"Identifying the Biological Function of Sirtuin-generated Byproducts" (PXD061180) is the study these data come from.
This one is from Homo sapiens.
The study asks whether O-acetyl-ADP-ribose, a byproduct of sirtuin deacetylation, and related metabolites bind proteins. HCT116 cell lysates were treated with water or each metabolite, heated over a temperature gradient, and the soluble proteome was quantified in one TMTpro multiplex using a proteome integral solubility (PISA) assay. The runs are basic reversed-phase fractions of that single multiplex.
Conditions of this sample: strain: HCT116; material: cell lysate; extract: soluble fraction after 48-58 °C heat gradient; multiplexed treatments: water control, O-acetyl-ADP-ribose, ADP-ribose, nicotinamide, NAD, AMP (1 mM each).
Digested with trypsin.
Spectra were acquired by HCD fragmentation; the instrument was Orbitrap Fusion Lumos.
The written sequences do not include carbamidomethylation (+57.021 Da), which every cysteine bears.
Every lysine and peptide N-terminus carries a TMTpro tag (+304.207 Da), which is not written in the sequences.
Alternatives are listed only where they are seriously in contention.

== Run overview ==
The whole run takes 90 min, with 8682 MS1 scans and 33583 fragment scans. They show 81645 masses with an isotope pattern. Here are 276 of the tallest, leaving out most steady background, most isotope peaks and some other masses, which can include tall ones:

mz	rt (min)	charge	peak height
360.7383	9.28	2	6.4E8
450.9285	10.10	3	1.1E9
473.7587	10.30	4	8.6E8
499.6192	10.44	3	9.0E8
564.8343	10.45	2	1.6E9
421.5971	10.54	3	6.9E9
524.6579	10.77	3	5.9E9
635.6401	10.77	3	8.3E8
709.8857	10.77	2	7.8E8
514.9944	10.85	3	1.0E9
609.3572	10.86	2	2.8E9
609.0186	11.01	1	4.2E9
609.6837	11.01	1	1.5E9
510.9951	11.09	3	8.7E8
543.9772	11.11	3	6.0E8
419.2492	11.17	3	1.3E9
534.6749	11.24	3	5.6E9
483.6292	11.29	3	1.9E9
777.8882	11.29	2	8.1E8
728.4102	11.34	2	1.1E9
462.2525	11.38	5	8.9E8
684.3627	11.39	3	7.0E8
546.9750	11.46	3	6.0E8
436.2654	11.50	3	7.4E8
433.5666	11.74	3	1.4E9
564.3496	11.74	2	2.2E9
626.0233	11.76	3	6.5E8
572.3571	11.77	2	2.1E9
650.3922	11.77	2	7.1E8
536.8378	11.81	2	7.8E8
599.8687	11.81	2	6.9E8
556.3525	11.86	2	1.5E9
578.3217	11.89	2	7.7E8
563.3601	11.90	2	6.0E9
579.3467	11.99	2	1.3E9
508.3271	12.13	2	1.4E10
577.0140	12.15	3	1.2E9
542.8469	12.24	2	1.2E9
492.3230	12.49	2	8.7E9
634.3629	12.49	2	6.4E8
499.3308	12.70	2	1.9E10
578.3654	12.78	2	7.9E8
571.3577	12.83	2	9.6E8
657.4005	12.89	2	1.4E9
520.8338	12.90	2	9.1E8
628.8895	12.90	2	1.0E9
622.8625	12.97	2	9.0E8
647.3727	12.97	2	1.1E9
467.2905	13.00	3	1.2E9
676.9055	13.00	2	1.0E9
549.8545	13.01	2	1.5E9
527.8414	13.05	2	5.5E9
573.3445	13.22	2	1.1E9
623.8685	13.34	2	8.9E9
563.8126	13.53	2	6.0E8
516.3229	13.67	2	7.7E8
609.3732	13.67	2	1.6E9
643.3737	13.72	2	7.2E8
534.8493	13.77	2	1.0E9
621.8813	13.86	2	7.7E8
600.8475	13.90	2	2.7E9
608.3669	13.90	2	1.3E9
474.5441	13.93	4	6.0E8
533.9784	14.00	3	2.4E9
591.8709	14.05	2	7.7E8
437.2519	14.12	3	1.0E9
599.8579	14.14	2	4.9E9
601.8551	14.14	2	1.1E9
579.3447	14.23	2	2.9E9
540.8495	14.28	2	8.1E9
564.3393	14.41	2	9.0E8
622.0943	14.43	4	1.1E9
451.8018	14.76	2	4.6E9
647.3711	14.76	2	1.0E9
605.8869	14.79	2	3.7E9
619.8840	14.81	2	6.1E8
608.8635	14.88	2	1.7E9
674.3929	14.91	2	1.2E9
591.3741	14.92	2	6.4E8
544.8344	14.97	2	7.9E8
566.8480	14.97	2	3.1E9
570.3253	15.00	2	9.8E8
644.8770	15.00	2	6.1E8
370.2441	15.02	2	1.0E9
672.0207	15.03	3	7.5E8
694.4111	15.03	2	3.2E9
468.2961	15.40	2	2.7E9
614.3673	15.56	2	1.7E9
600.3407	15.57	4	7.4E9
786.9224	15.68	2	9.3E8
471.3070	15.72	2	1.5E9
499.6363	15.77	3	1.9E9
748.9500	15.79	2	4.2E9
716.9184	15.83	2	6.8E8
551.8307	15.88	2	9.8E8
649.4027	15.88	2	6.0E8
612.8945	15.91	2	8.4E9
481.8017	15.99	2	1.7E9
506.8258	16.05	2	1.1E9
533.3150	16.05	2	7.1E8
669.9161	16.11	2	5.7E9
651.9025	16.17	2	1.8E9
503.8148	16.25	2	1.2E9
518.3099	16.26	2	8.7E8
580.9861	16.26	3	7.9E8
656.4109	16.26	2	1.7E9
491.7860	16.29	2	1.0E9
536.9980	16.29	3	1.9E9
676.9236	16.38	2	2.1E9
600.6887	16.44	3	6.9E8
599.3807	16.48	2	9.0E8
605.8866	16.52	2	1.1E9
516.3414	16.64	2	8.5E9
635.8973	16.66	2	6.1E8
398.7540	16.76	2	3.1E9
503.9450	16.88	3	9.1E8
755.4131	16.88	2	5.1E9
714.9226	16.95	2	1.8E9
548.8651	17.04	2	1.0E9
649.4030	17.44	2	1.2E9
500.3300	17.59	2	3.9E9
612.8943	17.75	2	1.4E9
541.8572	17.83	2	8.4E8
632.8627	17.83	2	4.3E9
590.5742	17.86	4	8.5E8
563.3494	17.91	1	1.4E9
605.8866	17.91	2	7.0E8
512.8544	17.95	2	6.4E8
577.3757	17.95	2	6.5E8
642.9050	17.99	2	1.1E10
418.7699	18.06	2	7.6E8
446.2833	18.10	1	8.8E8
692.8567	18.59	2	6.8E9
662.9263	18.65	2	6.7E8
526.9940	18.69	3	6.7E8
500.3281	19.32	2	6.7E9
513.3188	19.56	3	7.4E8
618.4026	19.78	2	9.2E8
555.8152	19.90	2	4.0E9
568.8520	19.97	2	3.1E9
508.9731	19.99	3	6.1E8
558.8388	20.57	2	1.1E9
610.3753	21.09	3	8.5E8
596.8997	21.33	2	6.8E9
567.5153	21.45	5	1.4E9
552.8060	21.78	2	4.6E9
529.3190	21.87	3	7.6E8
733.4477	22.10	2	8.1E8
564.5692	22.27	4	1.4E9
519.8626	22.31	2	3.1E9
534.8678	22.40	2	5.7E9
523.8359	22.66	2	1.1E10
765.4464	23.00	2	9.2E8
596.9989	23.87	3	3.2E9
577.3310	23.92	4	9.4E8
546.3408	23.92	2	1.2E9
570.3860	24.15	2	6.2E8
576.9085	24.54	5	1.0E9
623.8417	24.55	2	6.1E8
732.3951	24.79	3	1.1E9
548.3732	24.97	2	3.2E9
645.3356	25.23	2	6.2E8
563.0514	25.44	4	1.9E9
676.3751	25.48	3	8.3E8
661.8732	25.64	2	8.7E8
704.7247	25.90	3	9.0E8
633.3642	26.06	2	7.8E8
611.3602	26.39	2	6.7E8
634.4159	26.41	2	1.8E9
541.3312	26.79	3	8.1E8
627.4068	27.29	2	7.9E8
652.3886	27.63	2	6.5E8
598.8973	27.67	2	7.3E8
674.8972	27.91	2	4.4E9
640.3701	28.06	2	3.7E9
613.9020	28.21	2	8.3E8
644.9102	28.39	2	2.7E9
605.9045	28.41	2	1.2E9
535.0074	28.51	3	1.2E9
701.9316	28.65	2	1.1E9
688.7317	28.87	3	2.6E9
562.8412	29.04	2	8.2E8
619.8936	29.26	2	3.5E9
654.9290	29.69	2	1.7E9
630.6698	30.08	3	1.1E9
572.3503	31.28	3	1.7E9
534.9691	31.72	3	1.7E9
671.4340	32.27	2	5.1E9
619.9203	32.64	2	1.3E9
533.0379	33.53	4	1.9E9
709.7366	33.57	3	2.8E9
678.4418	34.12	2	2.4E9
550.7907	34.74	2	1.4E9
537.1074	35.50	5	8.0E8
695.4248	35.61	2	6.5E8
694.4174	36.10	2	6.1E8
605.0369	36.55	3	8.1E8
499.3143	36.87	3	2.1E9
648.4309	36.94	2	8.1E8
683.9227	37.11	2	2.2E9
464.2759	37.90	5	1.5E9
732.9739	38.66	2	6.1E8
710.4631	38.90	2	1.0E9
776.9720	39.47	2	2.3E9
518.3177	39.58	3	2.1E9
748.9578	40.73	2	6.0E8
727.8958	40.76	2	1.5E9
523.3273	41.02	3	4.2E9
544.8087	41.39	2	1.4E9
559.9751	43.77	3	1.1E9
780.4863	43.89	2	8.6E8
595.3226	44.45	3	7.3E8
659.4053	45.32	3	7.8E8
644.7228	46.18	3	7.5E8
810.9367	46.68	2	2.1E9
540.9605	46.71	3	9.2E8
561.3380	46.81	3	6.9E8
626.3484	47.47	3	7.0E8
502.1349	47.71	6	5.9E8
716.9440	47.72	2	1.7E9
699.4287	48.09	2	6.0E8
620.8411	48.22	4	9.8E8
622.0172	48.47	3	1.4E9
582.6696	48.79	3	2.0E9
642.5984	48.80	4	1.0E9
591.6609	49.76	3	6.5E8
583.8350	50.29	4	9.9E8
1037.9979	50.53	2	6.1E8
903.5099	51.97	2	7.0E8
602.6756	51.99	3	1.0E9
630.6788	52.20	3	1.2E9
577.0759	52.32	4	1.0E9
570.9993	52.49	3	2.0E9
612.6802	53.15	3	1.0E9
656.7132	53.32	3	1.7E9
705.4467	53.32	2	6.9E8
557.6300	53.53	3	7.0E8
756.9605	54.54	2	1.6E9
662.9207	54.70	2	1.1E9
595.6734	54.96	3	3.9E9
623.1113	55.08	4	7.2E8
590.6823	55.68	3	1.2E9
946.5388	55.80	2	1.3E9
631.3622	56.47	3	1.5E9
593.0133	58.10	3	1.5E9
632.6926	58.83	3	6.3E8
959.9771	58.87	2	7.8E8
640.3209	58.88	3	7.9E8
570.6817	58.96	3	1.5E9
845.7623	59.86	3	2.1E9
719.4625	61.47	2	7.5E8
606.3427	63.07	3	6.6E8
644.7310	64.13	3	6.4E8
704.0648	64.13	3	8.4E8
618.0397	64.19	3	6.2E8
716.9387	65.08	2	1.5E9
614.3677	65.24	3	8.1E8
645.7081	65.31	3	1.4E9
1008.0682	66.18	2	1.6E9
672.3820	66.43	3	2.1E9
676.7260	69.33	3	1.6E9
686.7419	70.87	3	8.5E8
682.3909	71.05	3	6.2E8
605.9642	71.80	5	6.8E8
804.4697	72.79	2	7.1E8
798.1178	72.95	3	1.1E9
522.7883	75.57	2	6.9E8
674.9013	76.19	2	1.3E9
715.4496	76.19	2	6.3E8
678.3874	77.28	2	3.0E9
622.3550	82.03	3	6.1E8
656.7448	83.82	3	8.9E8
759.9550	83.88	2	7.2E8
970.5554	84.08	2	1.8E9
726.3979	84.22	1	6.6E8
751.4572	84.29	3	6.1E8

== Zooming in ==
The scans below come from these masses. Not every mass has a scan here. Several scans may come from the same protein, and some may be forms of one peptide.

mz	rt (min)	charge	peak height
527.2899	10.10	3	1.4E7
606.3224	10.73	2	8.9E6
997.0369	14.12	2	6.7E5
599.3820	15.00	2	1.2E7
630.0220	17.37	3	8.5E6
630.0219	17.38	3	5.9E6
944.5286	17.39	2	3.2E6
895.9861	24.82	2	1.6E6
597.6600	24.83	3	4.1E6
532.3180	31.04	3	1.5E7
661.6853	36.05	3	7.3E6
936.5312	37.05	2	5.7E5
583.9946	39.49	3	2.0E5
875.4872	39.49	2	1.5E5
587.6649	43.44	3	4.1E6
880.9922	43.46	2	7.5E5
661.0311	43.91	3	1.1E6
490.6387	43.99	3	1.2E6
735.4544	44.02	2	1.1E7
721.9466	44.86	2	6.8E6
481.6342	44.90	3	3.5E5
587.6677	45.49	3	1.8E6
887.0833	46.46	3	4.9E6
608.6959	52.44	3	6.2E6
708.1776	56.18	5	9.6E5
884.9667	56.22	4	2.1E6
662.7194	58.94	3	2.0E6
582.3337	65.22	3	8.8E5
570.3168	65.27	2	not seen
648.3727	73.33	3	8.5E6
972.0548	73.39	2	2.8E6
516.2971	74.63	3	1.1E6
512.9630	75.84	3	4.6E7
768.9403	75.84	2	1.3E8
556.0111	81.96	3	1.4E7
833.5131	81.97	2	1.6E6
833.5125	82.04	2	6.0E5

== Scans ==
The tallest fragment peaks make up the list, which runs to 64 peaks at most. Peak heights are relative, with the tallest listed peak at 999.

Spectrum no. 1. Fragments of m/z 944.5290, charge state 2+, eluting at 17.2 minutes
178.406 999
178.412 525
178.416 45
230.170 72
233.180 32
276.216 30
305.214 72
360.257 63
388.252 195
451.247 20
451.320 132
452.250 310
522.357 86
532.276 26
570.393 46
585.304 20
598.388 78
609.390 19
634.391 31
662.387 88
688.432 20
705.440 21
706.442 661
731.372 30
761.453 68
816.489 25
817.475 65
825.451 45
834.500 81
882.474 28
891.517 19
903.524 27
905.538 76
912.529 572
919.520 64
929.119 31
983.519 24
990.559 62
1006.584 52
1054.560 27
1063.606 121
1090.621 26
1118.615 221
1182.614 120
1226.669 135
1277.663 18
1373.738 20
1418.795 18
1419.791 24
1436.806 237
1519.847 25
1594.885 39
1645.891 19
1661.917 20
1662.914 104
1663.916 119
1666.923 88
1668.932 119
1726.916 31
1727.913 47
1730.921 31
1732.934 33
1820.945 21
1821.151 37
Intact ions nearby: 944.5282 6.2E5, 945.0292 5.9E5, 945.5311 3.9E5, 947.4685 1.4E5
Putative peptide: M(ox)PIYGTAQPSAK
Chance of being right: 99%
Source protein: Paladin (PALD1, Q9ULE6)
Marked peaks: [(451.320, "y1"), (522.357, "y2"), (609.390, "y3"), (706.442, "y4"), (834.500, "y5"), (905.538, "y6"), (1006.584, "y7"), (1063.606, "y8"), (1226.669, "y9"), (1436.806, "y11"), (452.250, "b1"), (662.387, "b3"), (825.451, "b4"), (882.474, "b5"), (983.519, "b6"), (1054.560, "b7"), (1182.614, "b8"), (688.432, "y4-H2O"), (816.489, "y5-H2O"), (817.475, "y5-NH3"), (1418.795, "y11-H2O"), (1419.791, "y11-NH3"), (598.388, "b3-CH4SO"), (761.453, "b4-CH4SO"), (919.520, "b6-CH4SO"), (990.559, "b7-CH4SO"), (1118.615, "b8-CH4SO"), (1373.738, "b11-CH4SO"), (634.391, "a3"), (912.529, "precursor-CH4SO(2+)"), (532.276, "internal-PIYGT"), (305.214, "intact tag")]

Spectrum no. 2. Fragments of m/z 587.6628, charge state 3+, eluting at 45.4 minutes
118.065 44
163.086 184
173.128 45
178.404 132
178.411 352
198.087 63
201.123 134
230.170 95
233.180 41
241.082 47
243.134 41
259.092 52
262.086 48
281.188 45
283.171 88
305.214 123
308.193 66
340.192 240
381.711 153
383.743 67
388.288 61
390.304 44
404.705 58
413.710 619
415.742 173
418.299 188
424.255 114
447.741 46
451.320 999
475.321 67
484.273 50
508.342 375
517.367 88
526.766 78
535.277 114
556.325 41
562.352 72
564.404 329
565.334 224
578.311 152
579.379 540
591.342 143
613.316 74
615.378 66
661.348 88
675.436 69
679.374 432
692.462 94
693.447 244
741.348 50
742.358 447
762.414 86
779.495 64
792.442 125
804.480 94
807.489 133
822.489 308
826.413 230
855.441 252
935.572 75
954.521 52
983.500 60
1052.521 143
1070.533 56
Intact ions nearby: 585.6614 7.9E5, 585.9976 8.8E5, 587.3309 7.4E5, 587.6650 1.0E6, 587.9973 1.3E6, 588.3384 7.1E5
Putative peptide: IM(ox)NM(ox)IEEIK
Chance of being right: 99%
Source protein: BAR/IMD domain-containing adapter protein 2-like 1 (BAIAP2L1, Q9UHR4)
Marked peaks: [(451.320, "y1"), (564.404, "y2"), (693.447, "y3"), (822.489, "y4"), (935.572, "y5"), (418.299, "b1"), (565.334, "b2"), (679.374, "b3"), (826.413, "b4"), (675.436, "y3-H2O"), (804.480, "y4-H2O"), (615.378, "b3-CH4SO"), (762.414, "b4-CH4SO"), (390.304, "a1"), (305.214, "intact tag")]

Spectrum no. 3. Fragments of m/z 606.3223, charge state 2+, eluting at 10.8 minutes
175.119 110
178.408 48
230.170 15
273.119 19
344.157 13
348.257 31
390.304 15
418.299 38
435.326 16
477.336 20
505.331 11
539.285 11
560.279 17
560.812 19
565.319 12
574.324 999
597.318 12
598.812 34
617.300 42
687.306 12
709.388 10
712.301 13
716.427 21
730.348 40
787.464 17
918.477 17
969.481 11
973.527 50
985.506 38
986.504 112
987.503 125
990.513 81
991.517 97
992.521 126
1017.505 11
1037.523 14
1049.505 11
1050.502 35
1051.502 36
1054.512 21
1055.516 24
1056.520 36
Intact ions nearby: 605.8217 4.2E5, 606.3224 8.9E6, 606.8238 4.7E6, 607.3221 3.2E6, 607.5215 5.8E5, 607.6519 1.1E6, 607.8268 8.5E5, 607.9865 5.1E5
Putative peptide: LSM(ox)GAAADR
Chance of being right: 80%
Source protein: BAR/IMD domain-containing adapter protein 2-like 1 (BAIAP2L1, Q9UHR4), if the peptide is right
Marked peaks: [(175.119, "y1"), (560.279, "y6"), (418.299, "b1"), (505.331, "b2"), (709.388, "b4"), (1037.523, "b8"), (273.119, "y2-NH3"), (344.157, "y3-NH3"), (730.348, "y8-CH4SO"), (716.427, "b5-CH4SO"), (787.464, "b6-CH4SO"), (973.527, "b8-CH4SO"), (390.304, "a1"), (477.336, "a2"), (574.324, "precursor-CH4SO(2+)"), (597.318, "precursor-H2O(2+)")]

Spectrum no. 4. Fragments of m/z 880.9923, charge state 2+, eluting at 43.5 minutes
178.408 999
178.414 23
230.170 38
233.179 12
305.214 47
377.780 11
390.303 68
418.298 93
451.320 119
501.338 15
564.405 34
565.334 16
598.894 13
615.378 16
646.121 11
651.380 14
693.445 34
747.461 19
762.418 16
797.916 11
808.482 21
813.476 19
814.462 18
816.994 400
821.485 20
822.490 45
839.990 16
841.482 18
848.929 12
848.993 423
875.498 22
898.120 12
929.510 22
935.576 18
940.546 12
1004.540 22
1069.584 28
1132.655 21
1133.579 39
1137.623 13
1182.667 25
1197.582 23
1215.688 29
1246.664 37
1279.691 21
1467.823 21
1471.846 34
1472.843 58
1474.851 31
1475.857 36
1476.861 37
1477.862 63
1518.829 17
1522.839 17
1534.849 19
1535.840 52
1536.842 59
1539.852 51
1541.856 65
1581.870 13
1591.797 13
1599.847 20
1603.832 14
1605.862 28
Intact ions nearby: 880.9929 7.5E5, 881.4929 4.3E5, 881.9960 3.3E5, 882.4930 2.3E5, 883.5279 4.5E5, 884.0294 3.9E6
Same neutral mass as scan 2, at another charge, but 2 min earlier. Shared peaks include scan 2's b1, b2, y1, y2, y3, y4 and y5.
Putative peptide: IM(ox)NM(ox)IEEIK
Chance of being right: 90%
Source protein: BAR/IMD domain-containing adapter protein 2-like 1 (BAIAP2L1, Q9UHR4)
Marked peaks: [(451.320, "y1"), (564.405, "y2"), (693.445, "y3"), (822.490, "y4"), (935.576, "y5"), (418.298, "b1"), (565.334, "b2"), (1197.582, "b7"), (1132.655, "y7-CH4SO"), (1279.691, "y8-CH4SO"), (501.338, "b2-CH4SO"), (615.378, "b3-CH4SO"), (762.418, "b4-CH4SO"), (875.498, "b5-CH4SO"), (1004.540, "b6-CH4SO"), (1133.579, "b7-CH4SO"), (1246.664, "b8-CH4SO"), (390.303, "a1"), (651.380, "a3"), (848.993, "precursor-CH4SO(2+)"), (305.214, "intact tag")]

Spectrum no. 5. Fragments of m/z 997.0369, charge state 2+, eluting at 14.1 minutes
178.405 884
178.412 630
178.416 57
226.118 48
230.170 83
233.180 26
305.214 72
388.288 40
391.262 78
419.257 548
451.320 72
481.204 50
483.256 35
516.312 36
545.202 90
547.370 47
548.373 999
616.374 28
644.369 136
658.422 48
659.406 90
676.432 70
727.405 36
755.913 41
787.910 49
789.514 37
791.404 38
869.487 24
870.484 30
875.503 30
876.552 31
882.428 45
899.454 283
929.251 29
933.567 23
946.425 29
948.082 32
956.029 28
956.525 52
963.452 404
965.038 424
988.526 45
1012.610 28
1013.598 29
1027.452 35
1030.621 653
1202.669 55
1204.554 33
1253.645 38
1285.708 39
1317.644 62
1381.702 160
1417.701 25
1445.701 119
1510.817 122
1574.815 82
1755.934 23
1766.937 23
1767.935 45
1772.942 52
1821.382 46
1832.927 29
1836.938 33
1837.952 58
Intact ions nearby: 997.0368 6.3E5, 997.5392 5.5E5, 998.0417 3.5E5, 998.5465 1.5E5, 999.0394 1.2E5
Putative peptide: NPQM(ox)GDPGSLQPK
Chance of being right: 99%
Source protein: Formin-binding protein 1-like (FNBP1L, Q5T0N5)
Marked peaks: [(451.320, "y1"), (548.373, "y2"), (676.432, "y3"), (789.514, "y4"), (876.552, "y5"), (933.567, "y6"), (1030.621, "y7"), (1202.669, "y9"), (1574.815, "y12"), (787.910, "y12(2+)"), (419.257, "b1"), (516.312, "b2"), (644.369, "b3"), (791.404, "b4"), (963.452, "b6"), (1204.554, "b9"), (1317.644, "b10"), (1445.701, "b11"), (658.422, "y3-H2O"), (659.406, "y3-NH3"), (1012.610, "y7-H2O"), (1013.598, "y7-NH3"), (1285.708, "y10-CH4SO"), (1510.817, "y12-CH4SO"), (755.913, "y12-CH4SO(2+)"), (727.405, "b4-CH4SO"), (899.454, "b6-CH4SO"), (946.425, "b6-NH3"), (1253.645, "b10-CH4SO"), (1381.702, "b11-CH4SO"), (391.262, "a1"), (616.374, "a3"), (1417.701, "a11"), (965.038, "precursor-CH4SO(2+)"), (988.526, "precursor-NH3(2+)"), (226.118, "internal-PQ"), (483.256, "internal-PGSLQ"), (545.202, "internal-PQM(ox)GD"), (305.214, "intact tag")]

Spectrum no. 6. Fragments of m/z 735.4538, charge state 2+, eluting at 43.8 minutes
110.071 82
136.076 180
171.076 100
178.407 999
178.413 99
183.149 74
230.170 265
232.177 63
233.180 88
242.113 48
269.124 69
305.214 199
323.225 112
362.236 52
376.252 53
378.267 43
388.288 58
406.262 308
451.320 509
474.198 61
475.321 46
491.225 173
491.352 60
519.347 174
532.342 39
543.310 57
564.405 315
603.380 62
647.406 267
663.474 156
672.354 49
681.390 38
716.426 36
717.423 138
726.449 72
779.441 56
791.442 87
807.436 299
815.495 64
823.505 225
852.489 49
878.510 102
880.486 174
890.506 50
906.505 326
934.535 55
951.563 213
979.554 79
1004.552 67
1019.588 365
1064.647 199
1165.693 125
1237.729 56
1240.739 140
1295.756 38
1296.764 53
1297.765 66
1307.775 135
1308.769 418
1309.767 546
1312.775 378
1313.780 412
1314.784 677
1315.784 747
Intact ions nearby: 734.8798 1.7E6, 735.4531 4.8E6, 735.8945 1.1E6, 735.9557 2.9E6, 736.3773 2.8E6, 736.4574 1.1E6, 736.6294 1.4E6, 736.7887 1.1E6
Putative peptide: TLQCVLK
Chance of being right: 99%
Source protein: D-aminoacyl-tRNA deacylase 1 (DTD1, Q8TEA8)
Marked peaks: [(451.320, "y1"), (564.405, "y2"), (663.474, "y3"), (823.505, "y4"), (951.563, "y5"), (1064.647, "y6"), (406.262, "b1"), (519.347, "b2"), (647.406, "b3"), (807.436, "b4"), (906.505, "b5"), (1019.588, "b6"), (934.535, "y5-NH3"), (378.267, "a1"), (491.352, "a2"), (779.441, "a4"), (878.510, "a5"), (726.449, "precursor-H2O(2+)"), (305.214, "intact tag")]

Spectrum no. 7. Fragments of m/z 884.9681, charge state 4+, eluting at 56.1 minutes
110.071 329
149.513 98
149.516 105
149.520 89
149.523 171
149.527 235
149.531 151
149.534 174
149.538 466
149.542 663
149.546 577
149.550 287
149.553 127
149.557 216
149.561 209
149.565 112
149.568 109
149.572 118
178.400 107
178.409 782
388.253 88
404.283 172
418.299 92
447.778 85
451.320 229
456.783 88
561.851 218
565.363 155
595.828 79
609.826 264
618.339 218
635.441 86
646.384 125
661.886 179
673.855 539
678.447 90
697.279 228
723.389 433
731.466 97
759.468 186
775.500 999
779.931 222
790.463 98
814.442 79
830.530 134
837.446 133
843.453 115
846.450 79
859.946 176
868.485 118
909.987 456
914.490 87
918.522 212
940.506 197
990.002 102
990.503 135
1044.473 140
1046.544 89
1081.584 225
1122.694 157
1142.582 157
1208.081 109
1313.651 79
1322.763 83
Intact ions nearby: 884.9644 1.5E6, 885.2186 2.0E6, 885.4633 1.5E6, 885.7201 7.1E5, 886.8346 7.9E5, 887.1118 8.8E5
Putative peptide: LAATEQYHQVLCPGPSQDDPLHPLNK
Chance of being right: 99%
Source protein: Protein-lysine N-trimethyltransferase SMYD5 (SMYD5, Q6GMV2)
Marked peaks: [(451.320, "y1"), (565.363, "y2"), (678.447, "y3"), (775.500, "y4"), (388.253, "y4(2+)"), (456.783, "y5(2+)"), (1122.694, "y7"), (561.851, "y7(2+)"), (909.987, "y14(2+)"), (990.002, "y15(2+)"), (1046.544, "y16(2+)"), (418.299, "b1"), (790.463, "b5"), (918.522, "b6"), (1081.584, "b7"), (609.826, "b8(2+)"), (673.855, "b9(2+)"), (723.389, "b10(2+)"), (779.931, "b11(2+)"), (859.946, "b12(2+)"), (1208.081, "b19(2+)"), (110.071, "immonium H"), (990.503, "y15(2+) iso1")]

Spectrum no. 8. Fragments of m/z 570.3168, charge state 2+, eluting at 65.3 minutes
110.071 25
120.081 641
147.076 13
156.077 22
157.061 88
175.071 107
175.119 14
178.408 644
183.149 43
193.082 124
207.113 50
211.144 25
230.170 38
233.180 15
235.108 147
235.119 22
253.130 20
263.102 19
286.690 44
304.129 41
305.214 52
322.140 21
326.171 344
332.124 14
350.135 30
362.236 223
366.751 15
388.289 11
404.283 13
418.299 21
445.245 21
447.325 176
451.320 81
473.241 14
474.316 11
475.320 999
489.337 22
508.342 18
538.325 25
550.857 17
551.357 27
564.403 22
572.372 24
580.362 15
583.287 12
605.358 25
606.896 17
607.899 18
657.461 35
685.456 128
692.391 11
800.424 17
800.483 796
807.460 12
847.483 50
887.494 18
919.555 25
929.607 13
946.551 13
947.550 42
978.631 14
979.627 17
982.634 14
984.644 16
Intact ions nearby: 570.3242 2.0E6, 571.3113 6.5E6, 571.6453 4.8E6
Putative peptide: GIPLDFSS
Chance of being right: 98%
Source protein: Myoferlin (MYOF, Q9NZM1)
Marked peaks: [(193.082, "y2"), (362.236, "b1"), (475.320, "b2"), (572.372, "b3"), (685.456, "b4"), (800.483, "b5"), (947.550, "b6"), (175.071, "y2-H2O"), (322.140, "y3-H2O"), (447.325, "a2"), (657.461, "a4"), (919.555, "a6"), (183.149, "internal-IP-CO"), (207.113, "internal-FS-CO"), (211.144, "internal-IP"), (235.108, "internal-FS"), (263.102, "internal-DF"), (326.171, "internal-PLD"), (332.124, "internal-DFS-H2O"), (350.135, "internal-DFS"), (473.241, "internal-PLDF"), (120.081, "immonium F"), (305.214, "intact tag")]

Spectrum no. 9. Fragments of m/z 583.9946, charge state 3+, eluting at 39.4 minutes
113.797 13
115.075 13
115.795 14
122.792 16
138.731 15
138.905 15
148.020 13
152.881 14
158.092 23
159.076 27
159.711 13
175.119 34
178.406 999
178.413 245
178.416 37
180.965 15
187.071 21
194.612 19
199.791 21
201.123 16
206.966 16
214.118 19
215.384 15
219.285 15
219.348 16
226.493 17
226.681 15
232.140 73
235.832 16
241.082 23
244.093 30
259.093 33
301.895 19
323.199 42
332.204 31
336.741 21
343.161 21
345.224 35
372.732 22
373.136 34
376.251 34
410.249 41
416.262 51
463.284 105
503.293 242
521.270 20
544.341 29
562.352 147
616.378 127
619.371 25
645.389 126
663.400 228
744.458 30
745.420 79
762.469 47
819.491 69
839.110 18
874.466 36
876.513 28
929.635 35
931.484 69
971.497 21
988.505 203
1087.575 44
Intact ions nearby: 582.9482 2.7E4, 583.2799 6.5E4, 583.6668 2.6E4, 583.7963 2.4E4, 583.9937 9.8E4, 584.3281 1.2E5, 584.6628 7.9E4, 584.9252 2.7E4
Putative peptide: ASVTVGGEQ(deam)ISAIGR
Chance of being right: 99%
Source protein: D-aminoacyl-tRNA deacylase 1 (DTD1, Q8TEA8)
Marked peaks: [(175.119, "y1"), (232.140, "y2"), (345.224, "y3"), (416.262, "y4"), (503.293, "y5"), (616.378, "y6"), (745.420, "y7"), (874.466, "y8"), (931.484, "y9"), (988.505, "y10"), (1087.575, "y11"), (376.251, "b1"), (463.284, "b2"), (562.352, "b3"), (663.400, "b4"), (762.469, "b5"), (819.491, "b6"), (876.513, "b7"), (158.092, "y1-NH3"), (544.341, "b3-H2O"), (645.389, "b4-H2O"), (744.458, "b5-H2O"), (159.076, "internal-SA"), (187.071, "internal-GE"), (201.123, "internal-VT"), (214.118, "internal-VGG"), (241.082, "internal-EQ(deam)-H2O"), (244.093, "internal-GGE"), (259.093, "internal-EQ(deam)"), (343.161, "internal-VGGE"), (373.136, "internal-GGEQ(deam)")]

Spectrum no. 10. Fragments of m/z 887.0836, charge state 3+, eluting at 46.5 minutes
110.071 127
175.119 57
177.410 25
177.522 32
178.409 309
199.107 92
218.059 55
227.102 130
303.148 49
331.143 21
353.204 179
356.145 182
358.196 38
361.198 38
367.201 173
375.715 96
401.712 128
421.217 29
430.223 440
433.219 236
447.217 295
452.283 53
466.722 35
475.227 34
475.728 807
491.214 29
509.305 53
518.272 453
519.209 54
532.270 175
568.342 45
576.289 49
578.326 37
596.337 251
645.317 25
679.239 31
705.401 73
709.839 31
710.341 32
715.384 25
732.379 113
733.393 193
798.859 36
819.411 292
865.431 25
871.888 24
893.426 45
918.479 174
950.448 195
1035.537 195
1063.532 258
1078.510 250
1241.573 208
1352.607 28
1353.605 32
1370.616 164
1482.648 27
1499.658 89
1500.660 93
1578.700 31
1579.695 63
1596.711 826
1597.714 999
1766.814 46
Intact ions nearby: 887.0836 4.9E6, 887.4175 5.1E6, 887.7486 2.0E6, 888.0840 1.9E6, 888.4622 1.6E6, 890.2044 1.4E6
Putative peptide: FGSHCGIPEEYCVSGVNTWR
Chance of being right: 99%
Source protein: Myoferlin (MYOF, Q9NZM1)
Marked peaks: [(175.119, "y1"), (361.198, "y2"), (576.289, "y4"), (732.379, "y6"), (819.411, "y7"), (918.479, "y8"), (1078.510, "y9"), (1241.573, "y10"), (1370.616, "y11"), (1499.658, "y12"), (1596.711, "y13"), (798.859, "y13(2+)"), (1766.814, "y15"), (452.283, "b1"), (509.305, "b2"), (596.337, "b3"), (733.393, "b4"), (367.201, "b4(2+)"), (893.426, "b5"), (447.217, "b5(2+)"), (950.448, "b6"), (475.728, "b6(2+)"), (1063.532, "b7"), (532.270, "b7(2+)"), (645.317, "b9(2+)"), (709.839, "b10(2+)"), (1352.607, "y11-H2O"), (1578.700, "y13-H2O"), (1579.695, "y13-NH3"), (578.326, "b3-H2O"), (715.384, "b4-H2O"), (358.196, "b4-H2O(2+)"), (466.722, "b6-H2O(2+)"), (568.342, "a3"), (705.401, "a4"), (865.431, "a5"), (1035.537, "a7"), (199.107, "internal-PE-CO"), (218.059, "internal-CG"), (227.102, "internal-PE"), (331.143, "internal-CGI"), (356.145, "internal-PEE"), (519.209, "internal-PEEY"), (679.239, "internal-PEEYC"), (110.071, "immonium H"), (710.341, "b10(2+) iso1"), (1353.605, "y11-H2O iso1"), (1500.660, "y12 iso1"), (1597.714, "y13 iso1")]

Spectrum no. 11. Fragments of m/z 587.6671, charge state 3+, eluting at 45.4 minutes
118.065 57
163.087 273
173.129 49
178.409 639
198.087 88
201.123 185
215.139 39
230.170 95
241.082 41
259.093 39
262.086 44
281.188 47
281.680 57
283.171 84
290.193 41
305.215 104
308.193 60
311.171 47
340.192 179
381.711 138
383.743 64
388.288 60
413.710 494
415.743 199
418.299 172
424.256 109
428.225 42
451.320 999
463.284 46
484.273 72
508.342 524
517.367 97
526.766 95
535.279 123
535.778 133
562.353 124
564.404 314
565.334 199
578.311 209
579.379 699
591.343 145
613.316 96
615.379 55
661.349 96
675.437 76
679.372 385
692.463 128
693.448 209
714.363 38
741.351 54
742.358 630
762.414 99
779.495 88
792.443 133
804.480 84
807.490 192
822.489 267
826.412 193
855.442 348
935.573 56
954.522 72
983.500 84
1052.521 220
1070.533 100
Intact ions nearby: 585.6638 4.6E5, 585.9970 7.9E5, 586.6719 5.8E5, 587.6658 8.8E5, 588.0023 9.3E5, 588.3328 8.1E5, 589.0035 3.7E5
Same neutral mass as scan 4, in a different charge state, but 2 min later. The peaks in common include that scan's b1, b2, y1, y2, y3, y4 and y5.
Putative peptide: IM(ox)NM(ox)IEEIK
Chance of being right: 99%
Source protein: BAR/IMD domain-containing adapter protein 2-like 1 (BAIAP2L1, Q9UHR4)
Marked peaks: [(451.320, "y1"), (564.404, "y2"), (693.448, "y3"), (822.489, "y4"), (935.573, "y5"), (418.299, "b1"), (565.334, "b2"), (679.372, "b3"), (826.412, "b4"), (675.437, "y3-H2O"), (804.480, "y4-H2O"), (615.379, "b3-CH4SO"), (762.414, "b4-CH4SO"), (305.215, "intact tag")]

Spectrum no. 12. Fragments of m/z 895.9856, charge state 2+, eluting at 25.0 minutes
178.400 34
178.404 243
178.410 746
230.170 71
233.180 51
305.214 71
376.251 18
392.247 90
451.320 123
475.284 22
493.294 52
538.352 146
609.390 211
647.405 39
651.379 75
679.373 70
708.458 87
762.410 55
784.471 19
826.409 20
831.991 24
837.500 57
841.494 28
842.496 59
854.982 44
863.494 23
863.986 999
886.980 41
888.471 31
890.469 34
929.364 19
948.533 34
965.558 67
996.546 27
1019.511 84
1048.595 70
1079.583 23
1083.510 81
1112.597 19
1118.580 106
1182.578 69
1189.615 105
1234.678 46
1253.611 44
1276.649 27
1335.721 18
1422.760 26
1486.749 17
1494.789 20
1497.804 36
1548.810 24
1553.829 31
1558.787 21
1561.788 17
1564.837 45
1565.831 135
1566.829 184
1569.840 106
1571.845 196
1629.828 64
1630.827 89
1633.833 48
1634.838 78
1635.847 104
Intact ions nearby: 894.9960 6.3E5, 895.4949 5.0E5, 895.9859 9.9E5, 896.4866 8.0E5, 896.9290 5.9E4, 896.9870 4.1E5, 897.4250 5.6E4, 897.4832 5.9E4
Putative peptide: STWM(ox)QEVASK
Chance of being right: 99%
Source protein: Paladin (PALD1, Q9ULE6)
Marked peaks: [(451.320, "y1"), (538.352, "y2"), (609.390, "y3"), (708.458, "y4"), (837.500, "y5"), (965.558, "y6"), (1112.597, "y7"), (392.247, "b1"), (493.294, "b2"), (679.373, "b3"), (826.409, "b4"), (1083.510, "b6"), (1182.578, "b7"), (1253.611, "b8"), (948.533, "y6-NH3"), (1048.595, "y7-CH4SO"), (1234.678, "y8-CH4SO"), (1335.721, "y9-CH4SO"), (475.284, "b2-H2O"), (762.410, "b4-CH4SO"), (890.469, "b5-CH4SO"), (1019.511, "b6-CH4SO"), (1118.580, "b7-CH4SO"), (1189.615, "b8-CH4SO"), (1276.649, "b9-CH4SO"), (651.379, "a3"), (863.986, "precursor-CH4SO(2+)"), (886.980, "precursor-H2O(2+)"), (305.214, "intact tag")]

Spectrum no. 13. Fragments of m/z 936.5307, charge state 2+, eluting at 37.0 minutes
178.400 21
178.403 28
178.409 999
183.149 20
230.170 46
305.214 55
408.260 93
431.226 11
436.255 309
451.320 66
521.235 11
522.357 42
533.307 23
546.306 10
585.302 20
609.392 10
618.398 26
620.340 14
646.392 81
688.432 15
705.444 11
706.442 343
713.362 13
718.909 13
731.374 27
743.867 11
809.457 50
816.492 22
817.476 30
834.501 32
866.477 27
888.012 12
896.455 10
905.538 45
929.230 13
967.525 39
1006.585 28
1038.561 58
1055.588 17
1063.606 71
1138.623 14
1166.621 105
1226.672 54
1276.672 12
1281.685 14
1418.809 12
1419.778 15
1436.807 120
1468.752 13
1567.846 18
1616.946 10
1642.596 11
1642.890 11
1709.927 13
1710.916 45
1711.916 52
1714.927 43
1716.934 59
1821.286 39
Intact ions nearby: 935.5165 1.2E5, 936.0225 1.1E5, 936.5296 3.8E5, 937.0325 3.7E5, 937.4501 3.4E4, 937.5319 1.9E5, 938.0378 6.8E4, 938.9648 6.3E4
Compared with scan 1, this peptide measures about 16.00 Da lighter. The peaks in common include that scan's y3, y4, y5, y6, y7, y8, y9 and y11. Moved by the same mass: that scan's b1 to 436.255, b3 to 646.392, b4 to 809.457, b5 to 866.477, b6 to 967.525.
Putative peptide: MPIYGTAQPSAK
Chance of being right: 99%
Source protein: Paladin (PALD1, Q9ULE6)
Marked peaks: [(451.320, "y1"), (522.357, "y2"), (609.392, "y3"), (706.442, "y4"), (834.501, "y5"), (905.538, "y6"), (1006.585, "y7"), (1063.606, "y8"), (1226.672, "y9"), (1436.807, "y11"), (718.909, "y11(2+)"), (436.255, "b1"), (533.307, "b2"), (646.392, "b3"), (809.457, "b4"), (866.477, "b5"), (967.525, "b6"), (1038.561, "b7"), (1166.621, "b8"), (688.432, "y4-H2O"), (816.492, "y5-H2O"), (817.476, "y5-NH3"), (1418.809, "y11-H2O"), (1419.778, "y11-NH3"), (408.260, "a1"), (618.398, "a3"), (1138.623, "a8"), (431.226, "internal-PIYG"), (305.214, "intact tag")]

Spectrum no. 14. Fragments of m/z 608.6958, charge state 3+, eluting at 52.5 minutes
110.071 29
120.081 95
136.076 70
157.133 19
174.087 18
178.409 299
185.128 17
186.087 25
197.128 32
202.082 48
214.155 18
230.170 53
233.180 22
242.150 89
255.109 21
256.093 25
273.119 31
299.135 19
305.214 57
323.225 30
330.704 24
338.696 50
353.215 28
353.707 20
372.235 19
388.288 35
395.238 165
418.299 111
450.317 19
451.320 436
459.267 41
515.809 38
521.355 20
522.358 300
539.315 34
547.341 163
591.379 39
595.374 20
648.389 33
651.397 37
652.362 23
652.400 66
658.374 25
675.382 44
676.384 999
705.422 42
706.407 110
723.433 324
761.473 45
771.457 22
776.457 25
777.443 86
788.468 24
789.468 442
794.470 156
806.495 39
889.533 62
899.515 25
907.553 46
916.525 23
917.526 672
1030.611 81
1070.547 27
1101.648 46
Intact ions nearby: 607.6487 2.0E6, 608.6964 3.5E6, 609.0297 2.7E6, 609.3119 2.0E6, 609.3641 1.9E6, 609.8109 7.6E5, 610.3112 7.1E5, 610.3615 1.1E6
Putative peptide: LEELQLANSAK
Chance of being right: 99%
Source protein: Myotubularin (MTM1, Q13496)
Marked peaks: [(451.320, "y1"), (522.358, "y2"), (723.433, "y4"), (794.470, "y5"), (907.553, "y6"), (418.299, "b1"), (547.341, "b2"), (676.384, "b3"), (789.468, "b4"), (917.526, "b5"), (1030.611, "b6"), (1101.648, "b7"), (591.379, "y3-H2O"), (705.422, "y4-H2O"), (706.407, "y4-NH3"), (353.215, "y4-H2O(2+)"), (353.707, "y4-NH3(2+)"), (776.457, "y5-H2O"), (777.443, "y5-NH3"), (658.374, "b3-H2O"), (771.457, "b4-H2O"), (899.515, "b5-H2O"), (648.389, "a3"), (761.473, "a4"), (889.533, "a5"), (157.133, "internal-LA-CO"), (174.087, "internal-NS-CO"), (185.128, "internal-LA"), (186.087, "internal-AN"), (202.082, "internal-NS"), (214.155, "internal-LQ-CO"), (242.150, "internal-LQ"), (255.109, "internal-ANS-H2O"), (273.119, "internal-ANS"), (305.214, "intact tag")]

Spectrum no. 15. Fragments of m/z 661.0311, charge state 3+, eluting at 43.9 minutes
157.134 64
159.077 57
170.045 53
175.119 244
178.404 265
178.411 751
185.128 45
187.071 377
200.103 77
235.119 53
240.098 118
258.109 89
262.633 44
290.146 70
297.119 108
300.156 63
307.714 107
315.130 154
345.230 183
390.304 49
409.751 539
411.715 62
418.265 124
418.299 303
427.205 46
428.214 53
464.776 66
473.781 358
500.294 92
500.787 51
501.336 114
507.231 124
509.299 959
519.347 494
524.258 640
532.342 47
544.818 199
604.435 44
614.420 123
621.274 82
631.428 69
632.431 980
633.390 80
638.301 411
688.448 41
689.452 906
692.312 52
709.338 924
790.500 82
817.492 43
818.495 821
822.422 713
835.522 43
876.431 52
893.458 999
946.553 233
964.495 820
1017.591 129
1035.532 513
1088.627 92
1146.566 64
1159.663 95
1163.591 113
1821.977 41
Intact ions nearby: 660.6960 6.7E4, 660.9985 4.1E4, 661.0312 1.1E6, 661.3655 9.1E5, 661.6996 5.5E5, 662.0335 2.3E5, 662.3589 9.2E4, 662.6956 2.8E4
Putative peptide: ITLGEQAAALANPHDR
Chance of being right: 99%
Source protein: Probable E3 ubiquitin-protein ligase HERC1 (HERC1, Q15751)
Marked peaks: [(175.119, "y1"), (290.146, "y2"), (427.205, "y3"), (524.258, "y4"), (262.633, "y4(2+)"), (638.301, "y5"), (709.338, "y6"), (822.422, "y7"), (411.715, "y7(2+)"), (893.458, "y8"), (964.495, "y9"), (1035.532, "y10"), (1163.591, "y11"), (418.299, "b1"), (519.347, "b2"), (632.431, "b3"), (689.452, "b4"), (818.495, "b5"), (946.553, "b6"), (1017.591, "b7"), (1088.627, "b8"), (1159.663, "b9"), (507.231, "y4-NH3"), (621.274, "y5-NH3"), (692.312, "y6-NH3"), (876.431, "y8-NH3"), (1146.566, "y11-NH3"), (501.336, "b2-H2O"), (614.420, "b3-H2O"), (390.304, "a1"), (604.435, "a3"), (790.500, "a5"), (157.134, "internal-AL-CO"), (159.077, "internal-GE-CO"), (185.128, "internal-AL"), (187.071, "internal-GE"), (200.103, "internal-QA"), (235.119, "internal-PH"), (240.098, "internal-EQ-H2O"), (258.109, "internal-EQ"), (297.119, "internal-GEQ-H2O"), (300.156, "internal-LGE"), (315.130, "internal-GEQ"), (428.214, "internal-LGEQ")]

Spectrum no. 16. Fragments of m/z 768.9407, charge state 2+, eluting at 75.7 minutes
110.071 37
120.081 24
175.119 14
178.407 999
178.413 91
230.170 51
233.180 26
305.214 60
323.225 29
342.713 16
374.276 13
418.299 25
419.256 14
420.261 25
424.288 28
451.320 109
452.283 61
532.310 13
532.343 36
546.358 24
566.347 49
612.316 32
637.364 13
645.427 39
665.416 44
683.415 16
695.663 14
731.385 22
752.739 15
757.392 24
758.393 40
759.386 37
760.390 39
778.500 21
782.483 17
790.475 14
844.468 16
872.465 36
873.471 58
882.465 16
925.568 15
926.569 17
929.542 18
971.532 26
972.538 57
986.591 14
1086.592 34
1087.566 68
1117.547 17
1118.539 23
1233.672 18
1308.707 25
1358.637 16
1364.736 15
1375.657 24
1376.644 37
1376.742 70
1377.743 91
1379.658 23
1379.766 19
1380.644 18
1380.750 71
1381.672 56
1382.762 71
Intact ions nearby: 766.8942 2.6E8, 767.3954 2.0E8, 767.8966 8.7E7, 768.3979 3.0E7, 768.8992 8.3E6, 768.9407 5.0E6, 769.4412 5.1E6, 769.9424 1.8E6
Putative peptide: FCFLVDK
Chance of being right: 99%
Source protein: BAR/IMD domain-containing adapter protein 2-like 1 (BAIAP2L1, Q9UHR4)
Marked peaks: [(451.320, "y1"), (566.347, "y2"), (665.416, "y3"), (778.500, "y4"), (925.568, "y5"), (452.283, "b1"), (612.316, "b2"), (759.386, "b3"), (872.465, "b4"), (971.532, "b5"), (424.288, "a1"), (731.385, "a3"), (844.468, "a4"), (120.081, "immonium F"), (305.214, "intact tag"), (926.569, "y5 iso1")]

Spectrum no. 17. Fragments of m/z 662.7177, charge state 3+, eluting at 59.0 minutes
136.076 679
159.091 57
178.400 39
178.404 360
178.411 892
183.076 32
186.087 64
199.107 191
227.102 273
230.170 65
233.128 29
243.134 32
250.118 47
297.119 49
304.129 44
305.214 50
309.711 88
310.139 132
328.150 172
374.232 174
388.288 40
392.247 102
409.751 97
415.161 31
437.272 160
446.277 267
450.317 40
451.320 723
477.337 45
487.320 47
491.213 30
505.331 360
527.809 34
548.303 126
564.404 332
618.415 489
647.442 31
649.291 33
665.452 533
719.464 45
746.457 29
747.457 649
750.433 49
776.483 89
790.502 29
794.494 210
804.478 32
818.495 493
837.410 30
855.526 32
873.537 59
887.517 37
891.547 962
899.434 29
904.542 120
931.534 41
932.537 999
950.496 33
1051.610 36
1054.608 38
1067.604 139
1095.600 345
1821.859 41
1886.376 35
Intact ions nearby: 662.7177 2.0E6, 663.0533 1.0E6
Putative peptide: SILEANYPETLK
Chance of being right: 99%
Source protein: SEC14-like protein 4 (SEC14L4, Q9UDX3)
Marked peaks: [(451.320, "y1"), (564.404, "y2"), (665.452, "y3"), (794.494, "y4"), (891.547, "y5"), (446.277, "y5(2+)"), (1054.608, "y6"), (527.809, "y6(2+)"), (392.247, "b1"), (505.331, "b2"), (618.415, "b3"), (747.457, "b4"), (818.495, "b5"), (932.537, "b6"), (1095.600, "b7"), (647.442, "y3-H2O"), (776.483, "y4-H2O"), (873.537, "y5-H2O"), (437.272, "y5-H2O(2+)"), (487.320, "b2-H2O"), (477.337, "a2"), (719.464, "a4"), (790.502, "a5"), (904.542, "a6"), (1067.604, "a7"), (186.087, "internal-AN"), (199.107, "internal-PE-CO"), (227.102, "internal-PE"), (243.134, "internal-LE"), (310.139, "internal-PET-H2O"), (328.150, "internal-PET"), (491.213, "internal-YPET"), (136.076, "immonium Y"), (305.214, "intact tag")]

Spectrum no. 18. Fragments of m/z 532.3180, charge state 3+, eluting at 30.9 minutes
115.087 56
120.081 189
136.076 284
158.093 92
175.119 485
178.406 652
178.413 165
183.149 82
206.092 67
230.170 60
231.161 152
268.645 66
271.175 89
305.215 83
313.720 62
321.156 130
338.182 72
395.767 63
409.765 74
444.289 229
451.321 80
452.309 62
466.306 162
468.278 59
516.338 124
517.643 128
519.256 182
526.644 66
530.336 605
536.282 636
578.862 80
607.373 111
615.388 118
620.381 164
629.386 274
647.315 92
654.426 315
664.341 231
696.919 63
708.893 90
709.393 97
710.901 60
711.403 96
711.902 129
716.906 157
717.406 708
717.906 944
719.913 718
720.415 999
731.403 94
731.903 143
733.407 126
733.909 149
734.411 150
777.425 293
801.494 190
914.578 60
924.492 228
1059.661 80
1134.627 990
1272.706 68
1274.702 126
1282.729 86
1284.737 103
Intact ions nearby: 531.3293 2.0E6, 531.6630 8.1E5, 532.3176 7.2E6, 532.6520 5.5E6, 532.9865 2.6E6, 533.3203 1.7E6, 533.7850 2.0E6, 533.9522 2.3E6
Putative peptide: RPLFLQPTYR
Chance of being right: 99%
Source protein: Paladin (PALD1, Q9ULE6)
Marked peaks: [(175.119, "y1"), (338.182, "y2"), (536.282, "y4"), (268.645, "y4(2+)"), (664.341, "y5"), (777.425, "y6"), (924.492, "y7"), (1134.627, "y9"), (231.161, "b1(2+)"), (409.765, "b4(2+)"), (466.306, "b5(2+)"), (1059.661, "b6"), (530.336, "b6(2+)"), (578.862, "b7(2+)"), (629.386, "b8(2+)"), (158.093, "y1-NH3"), (321.156, "y2-NH3"), (519.256, "y4-NH3"), (647.315, "y5-NH3"), (271.175, "b2-NH3(2+)"), (654.426, "b3-NH3"), (801.494, "b4-NH3"), (914.578, "b5-NH3"), (620.381, "b8-H2O(2+)"), (526.644, "precursor-NH3(3+)"), (120.081, "immonium F"), (136.076, "immonium Y"), (305.215, "intact tag")]

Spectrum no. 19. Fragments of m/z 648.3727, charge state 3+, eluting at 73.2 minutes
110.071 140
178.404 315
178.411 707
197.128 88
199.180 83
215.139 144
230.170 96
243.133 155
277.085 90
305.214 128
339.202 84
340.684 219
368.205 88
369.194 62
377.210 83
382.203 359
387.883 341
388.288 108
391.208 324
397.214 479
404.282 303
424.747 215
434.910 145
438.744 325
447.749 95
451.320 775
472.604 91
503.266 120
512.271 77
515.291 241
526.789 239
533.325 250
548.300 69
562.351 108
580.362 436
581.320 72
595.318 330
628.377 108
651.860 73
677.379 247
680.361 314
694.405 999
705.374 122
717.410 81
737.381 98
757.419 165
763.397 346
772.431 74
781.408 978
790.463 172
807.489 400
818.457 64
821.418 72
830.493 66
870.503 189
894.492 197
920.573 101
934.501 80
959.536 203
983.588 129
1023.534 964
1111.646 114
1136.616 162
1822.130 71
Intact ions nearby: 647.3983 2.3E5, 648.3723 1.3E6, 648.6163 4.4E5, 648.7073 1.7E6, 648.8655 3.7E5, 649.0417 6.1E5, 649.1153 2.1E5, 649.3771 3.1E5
Putative peptide: VEM(ox)TLEILNEK
Chance of being right: 99%
Source protein: Myoferlin (MYOF, Q9NZM1)
Marked peaks: [(451.320, "y1"), (580.362, "y2"), (694.405, "y3"), (807.489, "y4"), (920.573, "y5"), (404.282, "b1"), (533.325, "b2"), (680.361, "b3"), (781.408, "b4"), (894.492, "b5"), (1023.534, "b6"), (1136.616, "b7"), (562.351, "y2-H2O"), (677.379, "y3-NH3"), (790.463, "y4-NH3"), (717.410, "b4-CH4SO"), (763.397, "b4-H2O"), (830.493, "b5-CH4SO"), (959.536, "b6-CH4SO"), (197.128, "internal-TL-H2O"), (215.139, "internal-TL"), (243.133, "internal-LE"), (277.085, "internal-EM(ox)"), (305.214, "intact tag")]

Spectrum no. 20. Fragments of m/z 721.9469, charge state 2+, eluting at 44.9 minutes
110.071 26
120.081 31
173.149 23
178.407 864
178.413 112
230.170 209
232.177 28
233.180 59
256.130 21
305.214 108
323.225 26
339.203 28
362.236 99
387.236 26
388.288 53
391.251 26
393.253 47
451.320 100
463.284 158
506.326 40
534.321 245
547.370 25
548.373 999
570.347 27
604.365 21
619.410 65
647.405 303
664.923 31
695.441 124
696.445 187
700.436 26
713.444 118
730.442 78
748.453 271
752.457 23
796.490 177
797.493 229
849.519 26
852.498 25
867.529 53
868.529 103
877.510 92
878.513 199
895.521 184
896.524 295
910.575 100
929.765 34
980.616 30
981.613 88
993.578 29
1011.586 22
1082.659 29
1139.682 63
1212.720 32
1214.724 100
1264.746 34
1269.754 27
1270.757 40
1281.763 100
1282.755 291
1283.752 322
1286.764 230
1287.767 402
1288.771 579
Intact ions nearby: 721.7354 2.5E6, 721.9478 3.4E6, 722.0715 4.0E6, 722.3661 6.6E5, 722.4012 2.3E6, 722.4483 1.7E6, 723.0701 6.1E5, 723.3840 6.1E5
Putative peptide: GTAITFPK
Chance of being right: 99%
Source protein: tRNA (adenine(58)-N(1))-methyltransferase, mitochondrial (TRMT61B, Q9BVS5)
Marked peaks: [(451.320, "y1"), (548.373, "y2"), (695.441, "y3"), (796.490, "y4"), (980.616, "y6"), (362.236, "b1"), (463.284, "b2"), (534.321, "b3"), (647.405, "b4"), (748.453, "b5"), (895.521, "b6"), (730.442, "b5-H2O"), (877.510, "b6-H2O"), (506.326, "a3"), (619.410, "a4"), (867.529, "a6"), (120.081, "immonium F"), (305.214, "intact tag")]

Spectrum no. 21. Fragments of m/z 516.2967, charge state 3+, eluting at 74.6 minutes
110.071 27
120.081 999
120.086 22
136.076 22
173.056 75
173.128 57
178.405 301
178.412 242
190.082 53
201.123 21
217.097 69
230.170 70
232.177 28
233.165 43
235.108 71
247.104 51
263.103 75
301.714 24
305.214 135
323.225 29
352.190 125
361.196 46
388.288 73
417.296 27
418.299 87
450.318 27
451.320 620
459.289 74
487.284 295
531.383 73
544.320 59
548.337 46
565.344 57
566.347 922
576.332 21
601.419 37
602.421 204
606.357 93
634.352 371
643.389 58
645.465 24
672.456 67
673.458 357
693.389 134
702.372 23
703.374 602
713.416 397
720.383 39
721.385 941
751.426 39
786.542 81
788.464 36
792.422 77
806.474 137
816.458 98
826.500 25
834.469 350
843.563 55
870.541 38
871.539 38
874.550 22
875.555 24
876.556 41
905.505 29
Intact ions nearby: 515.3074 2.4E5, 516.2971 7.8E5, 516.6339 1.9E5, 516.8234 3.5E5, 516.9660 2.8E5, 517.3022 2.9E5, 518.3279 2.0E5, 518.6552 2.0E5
Putative peptide: E(-h2o)AFSLFDK
Chance of being right: 90%
Source protein: Calmodulin-1 (CALM1, P0DP23) (or a close relative)
Marked peaks: [(451.320, "y1"), (566.347, "y2"), (713.416, "y3"), (826.500, "y4"), (487.284, "b2"), (634.352, "b3"), (721.385, "b4"), (834.469, "b5"), (548.337, "y2-H2O"), (703.374, "b4-H2O"), (816.458, "b5-H2O"), (459.289, "a2"), (606.357, "a3"), (693.389, "a4"), (806.474, "a5"), (173.128, "internal-SL-CO"), (201.123, "internal-SL"), (217.097, "internal-FS-H2O"), (235.108, "internal-FS"), (263.103, "internal-FD"), (120.081, "immonium F"), (305.214, "intact tag")]

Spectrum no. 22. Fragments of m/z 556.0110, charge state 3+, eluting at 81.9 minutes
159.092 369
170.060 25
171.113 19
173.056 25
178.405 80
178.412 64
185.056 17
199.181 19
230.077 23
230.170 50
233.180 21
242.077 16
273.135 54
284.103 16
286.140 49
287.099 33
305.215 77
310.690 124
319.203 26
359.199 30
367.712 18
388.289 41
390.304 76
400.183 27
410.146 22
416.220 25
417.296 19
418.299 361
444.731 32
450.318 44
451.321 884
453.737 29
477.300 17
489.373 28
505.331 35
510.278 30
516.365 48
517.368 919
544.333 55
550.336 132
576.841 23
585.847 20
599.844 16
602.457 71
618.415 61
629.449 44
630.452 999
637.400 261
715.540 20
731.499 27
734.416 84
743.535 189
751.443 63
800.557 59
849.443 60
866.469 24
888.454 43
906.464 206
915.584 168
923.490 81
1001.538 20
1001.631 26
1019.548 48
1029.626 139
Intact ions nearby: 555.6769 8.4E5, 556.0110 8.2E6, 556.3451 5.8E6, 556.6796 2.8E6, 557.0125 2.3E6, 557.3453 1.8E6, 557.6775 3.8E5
Putative peptide: IVILGDNWK
Chance of being right: 99%
Source protein: SEC14-like protein 4 (SEC14L4, Q9UDX3)
Marked peaks: [(451.321, "y1"), (637.400, "y2"), (319.203, "y2(2+)"), (751.443, "y3"), (866.469, "y4"), (923.490, "y5"), (418.299, "b1"), (517.368, "b2"), (630.452, "b3"), (743.535, "b4"), (800.557, "b5"), (915.584, "b6"), (1029.626, "b7"), (310.690, "y2-NH3(2+)"), (734.416, "y3-NH3"), (367.712, "y3-NH3(2+)"), (849.443, "y4-NH3"), (906.464, "y5-NH3"), (453.737, "y5-NH3(2+)"), (1019.548, "y6-NH3"), (510.278, "y6-NH3(2+)"), (390.304, "a1"), (489.373, "a2"), (602.457, "a3"), (715.540, "a4"), (1001.631, "a7"), (550.336, "precursor-NH3(3+)"), (171.113, "internal-LG"), (173.056, "internal-GD"), (230.077, "internal-DN"), (286.140, "internal-LGD"), (287.099, "internal-GDN"), (400.183, "internal-LGDN"), (159.092, "immonium W"), (305.215, "intact tag")]

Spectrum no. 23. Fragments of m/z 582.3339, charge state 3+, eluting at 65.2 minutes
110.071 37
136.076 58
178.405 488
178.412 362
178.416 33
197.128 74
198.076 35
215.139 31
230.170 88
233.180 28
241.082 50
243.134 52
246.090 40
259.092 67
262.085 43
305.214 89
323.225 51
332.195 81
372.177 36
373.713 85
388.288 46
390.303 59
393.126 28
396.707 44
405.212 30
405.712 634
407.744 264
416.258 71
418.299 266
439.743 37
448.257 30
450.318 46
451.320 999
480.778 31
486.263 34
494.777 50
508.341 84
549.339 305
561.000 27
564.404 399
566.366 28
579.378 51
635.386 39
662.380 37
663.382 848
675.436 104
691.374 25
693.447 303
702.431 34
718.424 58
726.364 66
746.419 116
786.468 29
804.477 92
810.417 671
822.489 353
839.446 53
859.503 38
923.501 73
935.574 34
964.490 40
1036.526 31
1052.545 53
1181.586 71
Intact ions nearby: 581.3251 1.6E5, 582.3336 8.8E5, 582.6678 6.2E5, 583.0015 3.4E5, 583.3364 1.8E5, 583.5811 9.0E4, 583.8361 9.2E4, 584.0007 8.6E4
Relative to scan 2, the neutral mass is about 15.99 Da lighter. Recurring here: that scan's b1, y1, y2, y3, y4 and y5. Moved by the same mass: scan 2's b2 to 549.339, b3 to 663.382, b4 to 810.417.
Putative peptide: IMNM(ox)IEEIK
Chance of being right: 99%
Source protein: BAR/IMD domain-containing adapter protein 2-like 1 (BAIAP2L1, Q9UHR4)
Marked peaks: [(451.320, "y1"), (564.404, "y2"), (693.447, "y3"), (822.489, "y4"), (935.574, "y5"), (418.299, "b1"), (549.339, "b2"), (663.382, "b3"), (810.417, "b4"), (923.501, "b5"), (1052.545, "b6"), (1181.586, "b7"), (675.436, "y3-H2O"), (804.477, "y4-H2O"), (746.419, "b4-CH4SO"), (859.503, "b5-CH4SO"), (390.303, "a1"), (635.386, "a3"), (561.000, "precursor-CH4SO(3+)"), (215.139, "internal-IE-CO"), (241.082, "internal-EE-H2O"), (243.134, "internal-IE"), (246.090, "internal-MN"), (259.092, "internal-EE"), (262.085, "internal-NM(ox)"), (372.177, "internal-IEE"), (393.126, "internal-MNM(ox)"), (305.214, "intact tag")]

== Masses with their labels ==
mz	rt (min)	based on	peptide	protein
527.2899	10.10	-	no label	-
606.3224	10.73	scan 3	LSM(ox)GAAADR (uncertain)	BAIAP2L1, if the peptide is right
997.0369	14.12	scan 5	NPQM(ox)GDPGSLQPK	FNBP1L
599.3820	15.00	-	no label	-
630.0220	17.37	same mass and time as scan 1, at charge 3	M(ox)PIYGTAQPSAK	PALD1
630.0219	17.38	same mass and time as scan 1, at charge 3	M(ox)PIYGTAQPSAK	PALD1
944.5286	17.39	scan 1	M(ox)PIYGTAQPSAK	PALD1
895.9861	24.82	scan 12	STWM(ox)QEVASK	PALD1
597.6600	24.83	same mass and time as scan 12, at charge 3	STWM(ox)QEVASK	PALD1
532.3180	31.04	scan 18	RPLFLQPTYR	PALD1
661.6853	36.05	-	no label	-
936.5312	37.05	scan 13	MPIYGTAQPSAK	PALD1
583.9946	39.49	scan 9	ASVTVGGEQ(deam)ISAIGR	DTD1
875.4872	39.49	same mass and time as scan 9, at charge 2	ASVTVGGEQ(deam)ISAIGR	DTD1
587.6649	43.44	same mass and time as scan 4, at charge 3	IM(ox)NM(ox)IEEIK	BAIAP2L1
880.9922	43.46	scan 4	IM(ox)NM(ox)IEEIK	BAIAP2L1
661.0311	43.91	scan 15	ITLGEQAAALANPHDR	HERC1
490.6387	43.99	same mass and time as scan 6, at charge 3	TLQCVLK	DTD1
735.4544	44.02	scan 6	TLQCVLK	DTD1
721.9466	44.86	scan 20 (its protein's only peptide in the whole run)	GTAITFPK	TRMT61B (rests on one peptide)
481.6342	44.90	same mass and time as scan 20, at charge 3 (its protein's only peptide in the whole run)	GTAITFPK	TRMT61B (rests on one peptide)
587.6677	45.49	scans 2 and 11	IM(ox)NM(ox)IEEIK	BAIAP2L1
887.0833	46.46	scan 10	FGSHCGIPEEYCVSGVNTWR	MYOF
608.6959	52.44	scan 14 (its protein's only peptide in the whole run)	LEELQLANSAK	MTM1 (rests on one peptide)
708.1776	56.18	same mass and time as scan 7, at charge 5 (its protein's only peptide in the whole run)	LAATEQYHQVLCPGPSQDDPLHPLNK	SMYD5 (rests on one peptide)
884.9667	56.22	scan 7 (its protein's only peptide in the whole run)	LAATEQYHQVLCPGPSQDDPLHPLNK	SMYD5 (rests on one peptide)
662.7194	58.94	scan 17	SILEANYPETLK	SEC14L4
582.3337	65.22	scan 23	IMNM(ox)IEEIK	BAIAP2L1
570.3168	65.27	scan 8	GIPLDFSS	MYOF
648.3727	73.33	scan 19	VEM(ox)TLEILNEK	MYOF
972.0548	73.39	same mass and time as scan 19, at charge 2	VEM(ox)TLEILNEK	MYOF
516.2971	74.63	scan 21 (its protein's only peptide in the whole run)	E(-h2o)AFSLFDK	CALM1 (or a close relative) (rests on one peptide)
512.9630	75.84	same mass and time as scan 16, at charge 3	FCFLVDK	BAIAP2L1
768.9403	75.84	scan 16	FCFLVDK	BAIAP2L1
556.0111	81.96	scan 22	IVILGDNWK	SEC14L4
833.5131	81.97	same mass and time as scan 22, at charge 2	IVILGDNWK	SEC14L4
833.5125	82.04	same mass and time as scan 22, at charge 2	IVILGDNWK	SEC14L4

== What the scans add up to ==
- Scans 1, 12, 13 and 18: 3 peptides of Paladin (PALD1, Q9ULE6). These scans cover residues 256-265, 512-523 and 801-810 of its 856 residues.
- Scans 2, 4, 11, 16 and 23: 2 peptides of BAR/IMD domain-containing adapter protein 2-like 1 (BAIAP2L1, Q9UHR4). These scans cover residues 193-199 and 239-247 of its 511 residues. Scan 3 may belong here too.
- Scans 6 and 9: 2 peptides of D-aminoacyl-tRNA deacylase 1 (DTD1, Q8TEA8). These scans cover residues 11-25 and 81-87 of its 209 residues.
- Scans 8, 10 and 19: 3 peptides of Myoferlin (MYOF, Q9NZM1). These scans cover residues 56-63, 1649-1668 and 1966-1976 of its 2061 residues.
- Scans 17 and 22: 2 peptides of SEC14-like protein 4 (SEC14L4, Q9UDX3). These scans cover residues 176-187 and 217-225 of its 406 residues.